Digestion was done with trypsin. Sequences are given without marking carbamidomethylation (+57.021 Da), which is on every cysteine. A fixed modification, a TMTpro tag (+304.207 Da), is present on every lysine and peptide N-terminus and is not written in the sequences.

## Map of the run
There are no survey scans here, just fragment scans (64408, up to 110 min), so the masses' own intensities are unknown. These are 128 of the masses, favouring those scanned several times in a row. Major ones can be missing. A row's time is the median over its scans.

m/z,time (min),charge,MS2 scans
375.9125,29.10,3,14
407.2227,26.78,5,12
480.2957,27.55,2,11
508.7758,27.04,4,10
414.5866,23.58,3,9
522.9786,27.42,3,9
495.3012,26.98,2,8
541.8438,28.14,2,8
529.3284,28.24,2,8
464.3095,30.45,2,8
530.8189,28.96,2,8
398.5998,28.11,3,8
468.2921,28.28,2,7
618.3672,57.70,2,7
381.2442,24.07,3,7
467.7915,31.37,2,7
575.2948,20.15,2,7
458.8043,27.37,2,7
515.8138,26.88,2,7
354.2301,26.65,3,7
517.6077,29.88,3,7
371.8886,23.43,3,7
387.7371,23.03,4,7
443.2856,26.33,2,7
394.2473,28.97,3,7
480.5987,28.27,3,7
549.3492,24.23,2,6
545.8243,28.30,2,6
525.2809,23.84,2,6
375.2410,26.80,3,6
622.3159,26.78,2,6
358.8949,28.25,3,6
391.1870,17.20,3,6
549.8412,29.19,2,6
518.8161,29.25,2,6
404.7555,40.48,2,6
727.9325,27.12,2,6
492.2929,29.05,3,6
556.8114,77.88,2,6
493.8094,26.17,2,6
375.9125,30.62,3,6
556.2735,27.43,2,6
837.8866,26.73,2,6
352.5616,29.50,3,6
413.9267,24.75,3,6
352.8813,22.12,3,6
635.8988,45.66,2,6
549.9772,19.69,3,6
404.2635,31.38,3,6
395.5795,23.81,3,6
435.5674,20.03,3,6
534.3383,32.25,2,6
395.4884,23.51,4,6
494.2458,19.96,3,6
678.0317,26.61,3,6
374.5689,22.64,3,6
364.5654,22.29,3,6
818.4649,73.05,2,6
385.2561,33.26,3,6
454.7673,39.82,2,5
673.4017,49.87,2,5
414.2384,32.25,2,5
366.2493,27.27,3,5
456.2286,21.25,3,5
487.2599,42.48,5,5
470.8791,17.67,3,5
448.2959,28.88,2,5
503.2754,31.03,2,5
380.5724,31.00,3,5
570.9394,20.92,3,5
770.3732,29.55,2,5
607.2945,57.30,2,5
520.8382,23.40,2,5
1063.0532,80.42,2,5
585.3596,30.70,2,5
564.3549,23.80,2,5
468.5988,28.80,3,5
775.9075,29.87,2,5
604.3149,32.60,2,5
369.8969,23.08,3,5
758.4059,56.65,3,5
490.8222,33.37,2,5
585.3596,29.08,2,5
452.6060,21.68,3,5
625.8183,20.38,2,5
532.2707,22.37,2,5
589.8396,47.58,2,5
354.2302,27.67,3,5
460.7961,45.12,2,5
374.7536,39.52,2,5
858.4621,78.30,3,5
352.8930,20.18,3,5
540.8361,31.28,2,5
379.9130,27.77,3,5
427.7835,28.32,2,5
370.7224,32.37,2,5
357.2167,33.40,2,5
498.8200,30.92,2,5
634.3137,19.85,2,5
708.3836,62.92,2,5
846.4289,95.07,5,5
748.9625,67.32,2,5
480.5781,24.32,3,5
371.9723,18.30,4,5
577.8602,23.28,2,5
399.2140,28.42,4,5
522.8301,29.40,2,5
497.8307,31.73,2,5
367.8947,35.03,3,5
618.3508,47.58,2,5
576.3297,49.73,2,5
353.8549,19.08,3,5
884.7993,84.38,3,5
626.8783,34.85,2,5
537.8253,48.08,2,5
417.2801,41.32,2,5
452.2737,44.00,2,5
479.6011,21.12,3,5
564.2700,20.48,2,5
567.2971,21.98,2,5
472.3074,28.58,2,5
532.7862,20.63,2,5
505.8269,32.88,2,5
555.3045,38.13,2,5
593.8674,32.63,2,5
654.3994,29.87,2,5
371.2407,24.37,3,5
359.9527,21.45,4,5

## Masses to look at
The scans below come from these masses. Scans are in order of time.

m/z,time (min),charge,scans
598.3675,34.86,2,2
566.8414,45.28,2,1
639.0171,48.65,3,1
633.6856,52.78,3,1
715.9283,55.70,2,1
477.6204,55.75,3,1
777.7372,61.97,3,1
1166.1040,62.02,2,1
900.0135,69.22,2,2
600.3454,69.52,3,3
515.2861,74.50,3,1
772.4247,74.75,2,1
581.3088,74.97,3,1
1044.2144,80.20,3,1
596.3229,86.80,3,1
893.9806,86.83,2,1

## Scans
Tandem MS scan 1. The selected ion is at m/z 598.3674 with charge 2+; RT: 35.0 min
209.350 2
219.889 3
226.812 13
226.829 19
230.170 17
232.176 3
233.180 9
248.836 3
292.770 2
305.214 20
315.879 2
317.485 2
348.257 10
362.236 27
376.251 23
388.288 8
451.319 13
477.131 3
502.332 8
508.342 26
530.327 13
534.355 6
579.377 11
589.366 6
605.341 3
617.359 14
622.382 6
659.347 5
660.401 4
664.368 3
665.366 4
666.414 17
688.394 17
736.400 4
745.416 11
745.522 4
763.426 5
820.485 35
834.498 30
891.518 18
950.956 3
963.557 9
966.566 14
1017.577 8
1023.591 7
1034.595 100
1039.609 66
Annotated peaks: y(1) +K at 451.319, y(2) +G at 508.342, y(3) +A at 579.377, y(4) +S at 666.414, y(6) +PA at 834.498, b(1) +G at 362.236, b(3) +PA at 530.327, b(4) +S at 617.359, b(5) +A at 688.394, b(6) +G at 745.416, a(3) at 502.332, a(5) at 660.401, precursor-H2O²⁺ at 589.366, cleaved tag at 305.214
Best match: GPASAGK (0.99)

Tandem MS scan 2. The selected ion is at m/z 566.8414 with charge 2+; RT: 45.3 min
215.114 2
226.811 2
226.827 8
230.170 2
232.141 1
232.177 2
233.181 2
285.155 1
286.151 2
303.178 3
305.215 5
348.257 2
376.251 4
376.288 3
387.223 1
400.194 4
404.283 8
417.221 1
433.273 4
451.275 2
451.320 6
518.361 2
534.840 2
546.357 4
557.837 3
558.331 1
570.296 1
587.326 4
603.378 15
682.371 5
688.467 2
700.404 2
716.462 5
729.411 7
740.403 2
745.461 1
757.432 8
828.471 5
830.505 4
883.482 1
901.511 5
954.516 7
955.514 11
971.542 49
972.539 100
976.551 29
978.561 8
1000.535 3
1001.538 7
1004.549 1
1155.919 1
Annotated peaks: y(2) +GR at 232.141, y(3) +A at 303.178, y(4) +N at 417.221, y(6) +GI at 587.326, y(7) +I at 700.404, y(8) +G at 757.432, b(1) +A at 376.251, b(2) +G at 433.273, b(3) +I at 546.357, b(4) +G at 603.378, b(5) +I at 716.462, b(6) +N at 830.505, y(2)-NH3 at 215.114, y(3)-NH3 at 286.151, y(4)-NH3 at 400.194, y(6)-NH3 at 570.296, y(8)-NH3 at 740.403, a(1) at 348.257, a(3) at 518.361, a(5) at 688.467, precursor-H2O²⁺ at 557.837, precursor-NH3²⁺ at 558.331, internal-GIN at 285.155, cleaved tag at 305.215
Best match: AGIGINAGR (0.99)

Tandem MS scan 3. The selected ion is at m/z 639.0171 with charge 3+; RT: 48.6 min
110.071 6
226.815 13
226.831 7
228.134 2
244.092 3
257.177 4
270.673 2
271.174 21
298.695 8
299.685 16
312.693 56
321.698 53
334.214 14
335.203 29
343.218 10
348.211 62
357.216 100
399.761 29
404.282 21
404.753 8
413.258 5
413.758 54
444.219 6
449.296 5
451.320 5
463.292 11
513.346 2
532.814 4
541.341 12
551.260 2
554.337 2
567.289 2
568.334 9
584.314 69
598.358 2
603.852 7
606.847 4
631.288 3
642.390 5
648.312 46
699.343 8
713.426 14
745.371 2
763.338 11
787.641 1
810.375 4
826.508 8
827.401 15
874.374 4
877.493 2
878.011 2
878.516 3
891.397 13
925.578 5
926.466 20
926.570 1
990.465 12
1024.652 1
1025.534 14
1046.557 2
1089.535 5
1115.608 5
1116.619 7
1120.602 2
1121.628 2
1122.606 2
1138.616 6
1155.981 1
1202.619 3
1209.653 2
Annotated peaks: y(4) at 551.260, y(5) +P at 648.312, y(6) +D at 763.338, y(7) +Q at 891.397, y(8) +V at 990.465, y(9) +V at 1089.535, y(10) +I at 1202.619, b(1) +V at 404.282, b(2) +H at 541.341, b(2)²⁺ at 271.174, b(3) +T at 642.390, b(3)²⁺ at 321.698, b(4) +A at 713.426, b(4)²⁺ at 357.216, b(5) +I at 826.508, b(5)²⁺ at 413.758, b(6) +V at 925.578, b(6)²⁺ at 463.292, b(7) +V at 1024.652, y(5)-CH4SO at 584.314, y(5)-NH3 at 631.288, y(6)-CH4SO at 699.343, y(7)-CH4SO at 827.401, y(7)-NH3 at 874.374, y(8)-CH4SO at 926.466, y(9)-CH4SO at 1025.534, y(10)-CH4SO at 1138.616, y(11)-CH4SO at 1209.653, b(3)-H2O²⁺ at 312.693, b(4)-H2O²⁺ at 348.211, b(5)-H2O²⁺ at 404.753, a(2) at 513.346, internal-VQ at 228.134, internal-QD at 244.092, immonium H at 110.071
Best match: VHTAIVVQDPTM[Oxidation]QR (0.99)

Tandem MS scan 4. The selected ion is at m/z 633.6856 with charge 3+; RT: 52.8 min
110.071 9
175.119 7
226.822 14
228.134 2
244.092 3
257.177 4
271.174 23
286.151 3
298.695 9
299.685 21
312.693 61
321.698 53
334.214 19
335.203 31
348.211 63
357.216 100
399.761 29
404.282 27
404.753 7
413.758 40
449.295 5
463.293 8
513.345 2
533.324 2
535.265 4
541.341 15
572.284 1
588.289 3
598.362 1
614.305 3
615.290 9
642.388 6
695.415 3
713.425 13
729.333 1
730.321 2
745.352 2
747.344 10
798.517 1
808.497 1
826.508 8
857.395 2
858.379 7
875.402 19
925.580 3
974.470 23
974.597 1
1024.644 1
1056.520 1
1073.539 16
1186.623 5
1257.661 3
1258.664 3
Relative to scan 3, the neutral mass is about 15.99 Da lighter. The peaks in common include that scan's b(3)²⁺, b(4), b(4)²⁺, b(5), b(5)²⁺, b(6), b(6)²⁺ and b(7). Shifted by that mass: that scan's y(4) to 535.265, y(6) to 747.344, y(7) to 875.402, y(8) to 974.470, y(9) to 1073.539.
Annotated peaks: y(1) +R at 175.119, y(4) +TMQ at 535.265, y(6) +DP at 747.344, y(7) +Q at 875.402, y(8) +V at 974.470, y(9) +V at 1073.539, y(10) +I at 1186.623, y(11) +A at 1257.661, b(1) +V at 404.282, b(2) +H at 541.341, b(2)²⁺ at 271.174, b(3) +T at 642.388, b(3)²⁺ at 321.698, b(4) +A at 713.425, b(4)²⁺ at 357.216, b(5) +I at 826.508, b(5)²⁺ at 413.758, b(6) +V at 925.580, b(6)²⁺ at 463.293, b(7) +V at 1024.644, y(2)-NH3 at 286.151, y(5)-H2O at 614.305, y(5)-NH3 at 615.290, y(6)-H2O at 729.333, y(6)-NH3 at 730.321, y(7)-H2O at 857.395, y(7)-NH3 at 858.379, y(9)-NH3 at 1056.520, b(3)-H2O²⁺ at 312.693, b(4)-H2O at 695.415, b(4)-H2O²⁺ at 348.211, b(5)-H2O at 808.497, b(5)-H2O²⁺ at 404.753, a(2) at 513.345, a(5) at 798.517, internal-VQ at 228.134, internal-QD at 244.092, immonium H at 110.071, y(11) M+1 at 1258.664
Best match: VHTAIVVQDPTMQR (0.99)

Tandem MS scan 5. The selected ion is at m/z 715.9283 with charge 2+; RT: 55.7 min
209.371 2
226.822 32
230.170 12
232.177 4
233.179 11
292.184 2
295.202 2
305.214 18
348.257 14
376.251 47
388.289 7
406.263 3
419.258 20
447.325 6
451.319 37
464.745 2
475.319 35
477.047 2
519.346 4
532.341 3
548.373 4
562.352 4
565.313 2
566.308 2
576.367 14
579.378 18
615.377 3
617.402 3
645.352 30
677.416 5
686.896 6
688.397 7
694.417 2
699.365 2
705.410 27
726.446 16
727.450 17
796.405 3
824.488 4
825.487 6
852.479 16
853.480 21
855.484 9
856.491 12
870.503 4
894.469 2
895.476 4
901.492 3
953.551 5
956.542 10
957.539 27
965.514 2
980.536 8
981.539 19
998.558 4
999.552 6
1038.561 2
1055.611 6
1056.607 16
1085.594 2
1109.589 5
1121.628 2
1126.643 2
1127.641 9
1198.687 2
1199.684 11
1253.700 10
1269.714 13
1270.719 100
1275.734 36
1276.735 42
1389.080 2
Annotated peaks: y(1) +K at 451.319, y(2) +Q at 579.378, y(3) +F at 726.446, y(4) +E at 855.484, y(5) +T at 956.542, y(6) +V at 1055.611, b(1) +A at 376.251, b(2) +V at 475.319, b(3) +T at 576.367, b(4) +E at 705.410, b(5) +F at 852.479, b(6) +Q at 980.536, y(2)-NH3 at 562.352, a(1) at 348.257, a(2) at 447.325, a(3) at 548.373, a(4) at 677.416, a(5) at 824.488, cleaved tag at 305.214
Best match: AVTEFQK (0.99)

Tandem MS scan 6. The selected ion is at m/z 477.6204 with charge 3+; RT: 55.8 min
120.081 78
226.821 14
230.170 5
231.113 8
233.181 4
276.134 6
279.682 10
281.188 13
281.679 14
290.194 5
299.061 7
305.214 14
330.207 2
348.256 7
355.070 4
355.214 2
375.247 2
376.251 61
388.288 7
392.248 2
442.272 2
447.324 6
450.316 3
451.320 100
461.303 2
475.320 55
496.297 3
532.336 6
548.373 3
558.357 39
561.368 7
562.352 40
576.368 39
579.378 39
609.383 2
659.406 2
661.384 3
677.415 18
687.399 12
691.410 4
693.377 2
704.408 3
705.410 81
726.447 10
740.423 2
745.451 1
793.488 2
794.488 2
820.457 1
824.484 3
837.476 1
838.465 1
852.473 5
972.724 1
Same neutral mass as scan 5, in a different charge state and at about the same time. Shared peaks include that scan's b(1), b(2), b(3), b(4), b(5), y(1), y(2) and y(3).
Annotated peaks: y(1) +K at 451.320, y(2) +Q at 579.378, y(2)²⁺ at 290.194, y(3) +F at 726.447, b(1) +A at 376.251, b(2) +V at 475.320, b(3) +T at 576.368, b(4) +E at 705.410, b(5) +F at 852.473, y(2)-H2O at 561.368, y(2)-NH3 at 562.352, y(2)-NH3²⁺ at 281.679, y(3)-NH3²⁺ at 355.214, y(4)-H2O at 837.476, y(4)-NH3 at 838.465, b(3)-H2O at 558.357, b(4)-H2O at 687.399, a(1) at 348.256, a(2) at 447.324, a(3) at 548.373, a(4) at 677.415, a(5) at 824.484, internal-FQ at 276.134, immonium F at 120.081, cleaved tag at 305.214
Best match: AVTEFQK (0.98)
Probable co-eluting peptide: DSSVMLHLAR, 3+, precursor 478.27. Ions: y(4) at 496.297, y(5) at 609.383, b(4) at 693.377, y(6) at 740.423

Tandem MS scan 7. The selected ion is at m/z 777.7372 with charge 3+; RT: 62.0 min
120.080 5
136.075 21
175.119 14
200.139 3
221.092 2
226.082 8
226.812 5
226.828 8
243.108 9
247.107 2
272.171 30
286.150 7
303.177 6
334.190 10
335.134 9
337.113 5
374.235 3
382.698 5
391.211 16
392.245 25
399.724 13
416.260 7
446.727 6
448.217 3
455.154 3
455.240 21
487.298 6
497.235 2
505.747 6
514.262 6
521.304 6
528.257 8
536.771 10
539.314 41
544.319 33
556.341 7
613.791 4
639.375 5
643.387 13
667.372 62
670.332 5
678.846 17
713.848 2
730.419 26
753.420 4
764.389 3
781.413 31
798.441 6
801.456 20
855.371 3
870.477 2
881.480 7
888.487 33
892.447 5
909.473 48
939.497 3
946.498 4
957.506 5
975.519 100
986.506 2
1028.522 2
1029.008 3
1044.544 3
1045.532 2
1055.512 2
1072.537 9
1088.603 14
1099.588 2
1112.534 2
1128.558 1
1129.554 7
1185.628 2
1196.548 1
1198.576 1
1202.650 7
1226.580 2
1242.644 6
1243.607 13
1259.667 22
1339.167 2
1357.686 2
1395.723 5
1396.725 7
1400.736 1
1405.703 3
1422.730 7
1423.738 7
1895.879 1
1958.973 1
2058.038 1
Annotated peaks: y(1) +R at 175.119, y(2) +Q at 303.177, y(3) +I at 416.260, y(4) +A at 487.298, y(5) +G at 544.319, y(6) +V at 643.387, y(7) +S at 730.419, y(8) +A at 801.456, y(9) +S at 888.487, y(10) +S at 975.519, y(11) +I at 1088.603, y(12) +N at 1202.650, y(13) +G at 1259.667, y(14) +Y at 1422.730, b(1) +S at 392.245, b(2) +F at 539.314, b(3) +Q at 667.372, b(4) +N at 781.413, b(5) +Q at 909.473, b(6) +Y at 1072.537, b(7) +G at 1129.554, b(8) +N at 1243.607, y(2)-NH3 at 286.150, y(9)-H2O at 870.477, y(10)-H2O at 957.506, y(12)-NH3 at 1185.628, y(13)-NH3 at 1242.644, y(14)-NH3 at 1405.703, b(2)-H2O at 521.304, b(4)-NH3 at 764.389, b(5)-NH3 at 892.447, b(6)-NH3 at 1055.512, b(7)-NH3 at 1112.534, b(8)-NH3 at 1226.580, a(3) at 639.375, a(4) at 753.420, a(5) at 881.480, a(6) at 1044.544, internal-YG at 221.092, internal-QN at 243.108, internal-YGN at 335.134, internal-YGNI at 448.217, immonium F at 120.080, immonium Y at 136.075, y(14) M+1 at 1423.738
Best match: SFQNQYGNISSASVGAIQR (0.99)

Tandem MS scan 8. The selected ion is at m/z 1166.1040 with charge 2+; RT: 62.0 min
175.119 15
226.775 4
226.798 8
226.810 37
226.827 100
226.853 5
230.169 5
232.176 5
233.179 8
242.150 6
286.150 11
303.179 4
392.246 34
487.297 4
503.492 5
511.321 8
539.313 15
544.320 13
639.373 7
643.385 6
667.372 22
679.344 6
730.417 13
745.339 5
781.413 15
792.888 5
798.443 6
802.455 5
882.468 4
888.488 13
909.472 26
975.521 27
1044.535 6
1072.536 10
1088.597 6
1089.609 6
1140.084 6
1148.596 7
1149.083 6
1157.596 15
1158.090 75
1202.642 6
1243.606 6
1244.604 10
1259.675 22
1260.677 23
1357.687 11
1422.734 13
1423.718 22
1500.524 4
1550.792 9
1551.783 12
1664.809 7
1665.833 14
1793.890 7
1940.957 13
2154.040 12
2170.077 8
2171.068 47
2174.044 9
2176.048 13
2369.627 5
The same neutral mass as scan 7, at another charge and at about the same time. The peaks in common include scan 7's y(6), y(7), y(9), y(10), y(11), y(12), y(13) and y(14).
Annotated peaks: y(1) +R at 175.119, y(2) +Q at 303.179, y(4) +AI at 487.297, y(5) +G at 544.320, y(6) +V at 643.385, y(7) +S at 730.417, y(9) +SA at 888.488, y(10) +S at 975.521, y(11) +I at 1088.597, y(12) +N at 1202.642, y(13) +G at 1259.675, y(14) +Y at 1422.734, y(15) +Q at 1550.792, y(16) +N at 1664.809, b(1) +S at 392.246, b(2) +F at 539.313, b(3) +Q at 667.372, b(4) +N at 781.413, b(5) +Q at 909.472, b(6) +Y at 1072.536, b(8) +GN at 1243.606, y(2)-NH3 at 286.150, a(2) at 511.321, a(3) at 639.373, a(6) at 1044.535, precursor-NH3²⁺ at 1157.596, internal-GAI at 242.150, y(11) M+1 at 1089.609, b(8) M+1 at 1244.604, y(13) M+1 at 1260.677, y(15) M+1 at 1551.783
Best match: SFQNQYGNISSASVGAIQR (0.99)

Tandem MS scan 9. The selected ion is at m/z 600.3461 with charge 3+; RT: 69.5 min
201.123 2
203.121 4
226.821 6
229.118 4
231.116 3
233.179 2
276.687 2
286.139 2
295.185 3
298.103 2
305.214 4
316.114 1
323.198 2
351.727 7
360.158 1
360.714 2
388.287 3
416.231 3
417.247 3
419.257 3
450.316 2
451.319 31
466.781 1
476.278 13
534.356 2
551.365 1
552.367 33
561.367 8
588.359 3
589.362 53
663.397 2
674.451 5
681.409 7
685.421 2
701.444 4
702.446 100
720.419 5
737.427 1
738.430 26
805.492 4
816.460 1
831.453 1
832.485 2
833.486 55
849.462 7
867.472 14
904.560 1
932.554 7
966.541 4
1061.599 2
Annotated peaks: y(1) +K at 451.319, y(2) +T at 552.367, y(2)²⁺ at 276.687, y(3) +E at 681.409, y(4) +G at 738.430, y(5) +E at 867.472, y(6) +V at 966.541, b(1) +N at 419.257, b(2) +G at 476.278, b(3) +L at 589.362, b(4) +L at 702.446, b(5) +M at 833.486, b(6) +V at 932.554, b(7) +E at 1061.599, y(2)-H2O at 534.356, y(3)-H2O at 663.397, y(4)-H2O at 720.419, y(4)-H2O²⁺ at 360.714, y(5)-H2O at 849.462, b(4)-NH3 at 685.421, b(5)-NH3 at 816.460, a(3) at 561.367, a(4) at 674.451, a(5) at 805.492, a(6) at 904.560, internal-VE-CO at 201.123, internal-MV-CO at 203.121, internal-VE at 229.118, internal-MV at 231.116, internal-VEG at 286.139, internal-EGE-H2O at 298.103, internal-EGE at 316.114, internal-MVE at 360.158, cleaved tag at 305.214
Best match: NGLLMVEGETK (0.99)

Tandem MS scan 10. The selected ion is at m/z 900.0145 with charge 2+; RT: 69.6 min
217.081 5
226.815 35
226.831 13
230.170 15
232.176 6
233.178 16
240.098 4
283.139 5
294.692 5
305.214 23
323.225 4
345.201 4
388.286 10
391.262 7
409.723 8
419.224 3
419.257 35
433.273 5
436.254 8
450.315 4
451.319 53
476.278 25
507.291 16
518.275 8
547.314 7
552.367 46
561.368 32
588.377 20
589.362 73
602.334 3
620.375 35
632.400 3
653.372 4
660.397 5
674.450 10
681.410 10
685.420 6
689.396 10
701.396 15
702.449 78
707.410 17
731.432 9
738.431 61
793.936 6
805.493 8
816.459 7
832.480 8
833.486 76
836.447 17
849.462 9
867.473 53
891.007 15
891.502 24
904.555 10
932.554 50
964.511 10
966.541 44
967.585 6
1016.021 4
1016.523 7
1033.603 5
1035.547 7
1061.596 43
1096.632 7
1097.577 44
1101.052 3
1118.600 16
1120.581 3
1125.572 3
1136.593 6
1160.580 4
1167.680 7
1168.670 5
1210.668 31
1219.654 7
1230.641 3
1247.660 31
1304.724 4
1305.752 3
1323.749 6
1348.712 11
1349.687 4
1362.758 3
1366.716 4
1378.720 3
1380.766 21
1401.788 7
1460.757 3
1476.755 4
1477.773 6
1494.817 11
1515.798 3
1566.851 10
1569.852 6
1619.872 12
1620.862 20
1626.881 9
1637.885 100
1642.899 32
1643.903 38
The same neutral mass as scan 9, at another charge and at about the same time. Shared peaks include scan 9's b(6), b(7), y(1), y(2), y(3), y(4), y(5) and y(6).
Annotated peaks: y(1) +K at 451.319, y(2) +T at 552.367, y(3) +E at 681.410, y(4) +G at 738.431, y(5) +E at 867.473, y(6) +V at 966.541, y(7) +M at 1097.577, y(8) +L at 1210.668, y(9) +L at 1323.749, y(10) +G at 1380.766, b(1) +N at 419.257, b(2) +G at 476.278, b(3) +L at 589.362, b(4) +L at 702.449, b(5) +M at 833.486, b(6) +V at 932.554, b(7) +E at 1061.596, b(9) +GE at 1247.660, b(10) +T at 1348.712, y(5)-H2O at 849.462, y(9)-H2O²⁺ at 653.372, y(10)-H2O at 1362.758, b(4)-NH3 at 685.420, b(5)-NH3 at 816.459, b(9)-NH3 at 1230.641, a(1) at 391.262, a(3) at 561.368, a(4) at 674.450, a(5) at 805.493, a(6) at 904.555, a(7) at 1033.603, precursor-H2O²⁺ at 891.007, precursor-NH3²⁺ at 891.502, cleaved tag at 305.214
Best match: NGLLMVEGETK (0.99)

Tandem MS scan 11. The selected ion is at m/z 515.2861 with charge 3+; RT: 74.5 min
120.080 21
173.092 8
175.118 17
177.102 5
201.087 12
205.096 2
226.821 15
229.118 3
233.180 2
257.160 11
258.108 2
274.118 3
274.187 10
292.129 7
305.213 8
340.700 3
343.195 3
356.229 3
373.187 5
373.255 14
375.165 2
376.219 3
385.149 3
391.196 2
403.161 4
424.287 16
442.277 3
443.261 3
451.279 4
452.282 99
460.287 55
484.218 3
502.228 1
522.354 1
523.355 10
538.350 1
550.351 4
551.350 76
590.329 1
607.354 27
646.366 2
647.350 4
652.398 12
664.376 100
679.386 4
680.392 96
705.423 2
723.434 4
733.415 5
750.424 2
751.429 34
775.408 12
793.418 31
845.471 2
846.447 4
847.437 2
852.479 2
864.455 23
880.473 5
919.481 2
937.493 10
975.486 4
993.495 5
Annotated peaks: y(1) +R at 175.118, y(2) +V at 274.187, y(3) +V at 373.255, y(4) +S at 460.287, y(5) +F at 607.354, y(6) +G at 664.376, y(7) +E at 793.418, y(8) +A at 864.455, y(9) +E at 993.495, b(1) +F at 452.282, b(2) +V at 551.350, b(3) +E at 680.392, b(4) +A at 751.429, b(5) +E at 880.473, b(6) +G at 937.493, y(2)-NH3 at 257.160, y(3)-NH3 at 356.229, y(4)-H2O at 442.277, y(4)-NH3 at 443.261, y(5)-NH3 at 590.329, y(6)-H2O at 646.366, y(6)-NH3 at 647.350, y(7)-H2O at 775.408, y(8)-H2O at 846.447, y(9)-H2O at 975.486, b(4)-H2O at 733.415, b(6)-H2O at 919.481, a(1) at 424.287, a(2) at 523.355, a(3) at 652.398, a(4) at 723.434, a(5) at 852.479, internal-EA-CO at 173.092, internal-GF-CO at 177.102, internal-EA at 201.087, internal-GF at 205.096, internal-VE at 229.118, internal-AEG at 258.108, internal-GFS-H2O at 274.118, internal-GFS at 292.129, internal-GFSV at 391.196, immonium F at 120.080, cleaved tag at 305.213
Best match: FVEAEGFSVVR (0.99)

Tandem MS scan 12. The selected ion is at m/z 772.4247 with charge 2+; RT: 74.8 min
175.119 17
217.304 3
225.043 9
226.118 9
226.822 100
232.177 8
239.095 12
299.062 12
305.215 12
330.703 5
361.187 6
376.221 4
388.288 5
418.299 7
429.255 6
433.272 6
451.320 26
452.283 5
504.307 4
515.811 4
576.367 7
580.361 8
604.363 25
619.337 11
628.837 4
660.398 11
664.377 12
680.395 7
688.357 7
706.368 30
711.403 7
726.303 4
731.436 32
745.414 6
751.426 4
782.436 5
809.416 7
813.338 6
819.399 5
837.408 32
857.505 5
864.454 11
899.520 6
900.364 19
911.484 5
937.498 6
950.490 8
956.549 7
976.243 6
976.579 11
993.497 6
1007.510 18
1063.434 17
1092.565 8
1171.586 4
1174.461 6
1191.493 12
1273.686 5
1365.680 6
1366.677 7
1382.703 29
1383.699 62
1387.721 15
The same neutral mass as scan 11, in a different charge state and at about the same time. Shared peaks include scan 11's b(1), b(3), b(4), b(6), y(1), y(6), y(8) and y(9).
Annotated peaks: y(1) +R at 175.119, y(6) at 664.377, y(8) +AE at 864.454, y(9) +E at 993.497, y(10) +V at 1092.565, b(1) +F at 452.283, b(3) +VE at 680.395, b(4) +A at 751.426, b(6) +EG at 937.498, b(8) +FS at 1171.586, cleaved tag at 305.215
Best match: FVEAEGFSVVR (0.90)
Probable co-eluting peptide: LNQAPAGYATIEAMEK, 3+, precursor 772.42. Ions: y(1) at 451.320, y(2) at 580.361, b(3) at 660.398, y(3) at 711.403, b(4) at 731.436, y(4) at 782.436, b(6) at 899.520, y(5) at 911.484, b(7) at 956.549

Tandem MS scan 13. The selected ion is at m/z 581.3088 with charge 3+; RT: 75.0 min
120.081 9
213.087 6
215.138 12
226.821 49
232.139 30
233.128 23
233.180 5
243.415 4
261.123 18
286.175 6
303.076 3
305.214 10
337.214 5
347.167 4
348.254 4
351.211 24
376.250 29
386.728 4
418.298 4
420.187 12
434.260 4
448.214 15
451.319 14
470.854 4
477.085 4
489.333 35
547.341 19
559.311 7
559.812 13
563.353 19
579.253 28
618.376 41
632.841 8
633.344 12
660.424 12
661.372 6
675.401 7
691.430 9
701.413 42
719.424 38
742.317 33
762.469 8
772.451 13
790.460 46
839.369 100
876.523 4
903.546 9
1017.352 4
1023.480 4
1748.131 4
Annotated peaks: y(2) +GR at 232.139, y(3) +D at 347.167, y(4) +T at 448.214, y(5) +M at 579.253, y(6) +Y at 742.317, y(7) +P at 839.369, y(7)²⁺ at 420.187, y(9) +AL at 1023.480, b(1) +A at 376.250, b(2) +L at 489.333, b(3) +E at 618.376, b(4) +T at 719.424, b(5) +A at 790.460, b(6) +L at 903.546, b(4)-H2O at 701.413, b(5)-H2O at 772.451, a(1) at 348.254, a(4) at 691.430, a(5) at 762.469, internal-PY-CO at 233.128, internal-PY at 261.123, internal-TAL at 286.175, cleaved tag at 305.214
Best match: ALETALPYMTDGR (0.99)

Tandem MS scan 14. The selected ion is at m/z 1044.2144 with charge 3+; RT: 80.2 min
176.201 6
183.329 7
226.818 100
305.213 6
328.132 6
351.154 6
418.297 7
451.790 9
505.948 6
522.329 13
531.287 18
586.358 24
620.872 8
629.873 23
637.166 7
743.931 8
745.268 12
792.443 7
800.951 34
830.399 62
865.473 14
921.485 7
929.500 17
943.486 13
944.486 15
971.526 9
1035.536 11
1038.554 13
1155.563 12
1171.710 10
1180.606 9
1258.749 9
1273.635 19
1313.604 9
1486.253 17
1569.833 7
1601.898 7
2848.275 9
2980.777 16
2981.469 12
Annotated peaks: y(4) at 531.287, y(7) +PSD at 830.399, y(8) +L at 943.486, y(11) +TQT at 1273.635, b(6)²⁺ at 522.329, b(7) +Q at 1171.710, b(7)²⁺ at 586.358, b(8) +S at 1258.749, b(8)²⁺ at 629.873, b(11)²⁺ +IND at 800.951, b(12)²⁺ +E at 865.473, b(13)²⁺ +Q at 929.500, y(10)-NH3 at 1155.563, b(8)-H2O²⁺ at 620.872, b(11)-NH3²⁺ at 792.443, b(15)-NH3²⁺ at 1035.536, cleaved tag at 305.213, y(8) M+1 at 944.486
Best match: RLENLLQSINDEQTQTLPSDELNR (0.90)

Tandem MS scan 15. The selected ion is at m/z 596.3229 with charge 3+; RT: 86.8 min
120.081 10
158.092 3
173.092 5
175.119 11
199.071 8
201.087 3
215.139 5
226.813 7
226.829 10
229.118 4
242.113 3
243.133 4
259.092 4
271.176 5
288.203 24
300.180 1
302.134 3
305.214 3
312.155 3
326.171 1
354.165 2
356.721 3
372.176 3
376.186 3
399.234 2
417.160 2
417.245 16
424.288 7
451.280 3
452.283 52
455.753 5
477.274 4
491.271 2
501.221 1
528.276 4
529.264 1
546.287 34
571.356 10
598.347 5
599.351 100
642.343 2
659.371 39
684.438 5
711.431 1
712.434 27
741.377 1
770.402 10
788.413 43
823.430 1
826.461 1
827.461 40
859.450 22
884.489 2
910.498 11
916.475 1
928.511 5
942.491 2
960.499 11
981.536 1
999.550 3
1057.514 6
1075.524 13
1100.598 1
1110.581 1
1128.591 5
Annotated peaks: y(1) +R at 175.119, y(2) +I at 288.203, y(3) +E at 417.245, y(4) +E at 546.287, y(5) +I at 659.371, y(6) +E at 788.413, y(7) +A at 859.450, y(8) +T at 960.499, y(9) +D at 1075.524, b(1) +F at 452.283, b(2) +F at 599.351, b(3) +I at 712.434, b(4) +D at 827.461, b(5) +T at 928.511, b(6) +A at 999.550, b(7) +E at 1128.591, y(1)-NH3 at 158.092, y(2)-NH3 at 271.176, y(3)-H2O at 399.234, y(4)-H2O at 528.276, y(4)-NH3 at 529.264, y(5)-NH3 at 642.343, y(6)-H2O at 770.402, y(8)-H2O at 942.491, y(9)-H2O at 1057.514, b(5)-H2O at 910.498, b(6)-H2O at 981.536, b(7)-H2O at 1110.581, a(1) at 424.288, a(2) at 571.356, a(3) at 684.438, a(7) at 1100.598, internal-TA at 173.092, internal-AE at 201.087, internal-EI-CO at 215.139, internal-ID at 229.118, internal-EI at 243.133, internal-EE at 259.092, internal-TAE at 302.134, internal-EIE-H2O at 354.165, internal-EIE at 372.176, internal-FID at 376.186, internal-DTAE at 417.160, internal-EIEE at 501.221, immonium F at 120.081, cleaved tag at 305.214
Best match: FFIDTAEIEEIR (0.99)

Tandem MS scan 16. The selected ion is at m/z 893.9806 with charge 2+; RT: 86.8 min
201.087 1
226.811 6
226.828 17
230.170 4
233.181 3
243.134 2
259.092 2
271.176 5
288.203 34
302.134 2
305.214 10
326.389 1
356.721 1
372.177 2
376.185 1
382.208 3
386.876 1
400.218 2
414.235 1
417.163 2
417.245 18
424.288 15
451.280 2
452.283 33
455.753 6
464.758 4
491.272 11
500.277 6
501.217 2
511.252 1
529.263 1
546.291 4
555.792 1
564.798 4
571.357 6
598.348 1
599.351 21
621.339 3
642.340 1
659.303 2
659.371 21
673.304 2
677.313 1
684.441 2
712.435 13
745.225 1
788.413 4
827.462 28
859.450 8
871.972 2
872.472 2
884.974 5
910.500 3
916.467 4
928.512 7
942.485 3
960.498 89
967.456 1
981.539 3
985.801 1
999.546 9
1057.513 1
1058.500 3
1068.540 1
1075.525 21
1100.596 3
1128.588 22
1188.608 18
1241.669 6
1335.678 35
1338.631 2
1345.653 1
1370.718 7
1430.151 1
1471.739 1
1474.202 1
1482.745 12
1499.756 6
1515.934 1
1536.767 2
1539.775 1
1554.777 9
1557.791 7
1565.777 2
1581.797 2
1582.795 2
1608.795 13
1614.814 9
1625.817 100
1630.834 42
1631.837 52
The same neutral mass as scan 15, in a different charge state and at about the same time. Recurring here: that scan's y(2), y(3), y(4), y(5), y(6), y(7), y(8) and y(9).
Annotated peaks: y(2) +IR at 288.203, y(3) +E at 417.245, y(4) +E at 546.291, y(5) +I at 659.371, y(6) +E at 788.413, y(7) +A at 859.450, y(8) +T at 960.498, y(9) +D at 1075.525, y(10) +I at 1188.608, y(11) +F at 1335.678, b(1) +F at 452.283, b(2) +F at 599.351, b(3) +I at 712.435, b(4) +D at 827.462, b(5) +T at 928.512, b(6) +A at 999.546, b(7) +E at 1128.588, b(8) +I at 1241.669, b(9) +E at 1370.718, b(10) +E at 1499.756, y(2)-NH3 at 271.176, y(3)-NH3 at 400.218, y(4)-NH3 at 529.263, y(5)-NH3 at 642.340, y(8)-H2O at 942.485, y(9)-H2O at 1057.513, y(9)-NH3 at 1058.500, b(5)-H2O at 910.500, b(6)-H2O at 981.539, a(1) at 424.288, a(2) at 571.357, a(3) at 684.441, a(7) at 1100.596, precursor-H2O²⁺ at 884.974, internal-AE at 201.087, internal-EI at 243.134, internal-EE at 259.092, internal-TAE at 302.134, internal-EIE at 372.177, internal-FID at 376.185, internal-DTAE at 417.163, internal-EIEE at 501.217, cleaved tag at 305.214
Best match: FFIDTAEIEEIR (0.99)

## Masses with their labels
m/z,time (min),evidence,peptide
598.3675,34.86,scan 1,GPASAGK
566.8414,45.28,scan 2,AGIGINAGR
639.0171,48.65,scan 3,VHTAIVVQDPTM[Oxidation]QR
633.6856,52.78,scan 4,VHTAIVVQDPTMQR
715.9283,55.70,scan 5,AVTEFQK
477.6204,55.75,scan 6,AVTEFQK
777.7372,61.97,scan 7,SFQNQYGNISSASVGAIQR
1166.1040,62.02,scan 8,SFQNQYGNISSASVGAIQR
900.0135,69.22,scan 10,NGLLMVEGETK
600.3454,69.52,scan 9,NGLLMVEGETK
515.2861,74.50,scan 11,FVEAEGFSVVR
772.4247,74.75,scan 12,FVEAEGFSVVR
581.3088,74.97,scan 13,ALETALPYMTDGR
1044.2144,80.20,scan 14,RLENLLQSINDEQTQTLPSDELNR
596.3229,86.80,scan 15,FFIDTAEIEEIR
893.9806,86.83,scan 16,FFIDTAEIEEIR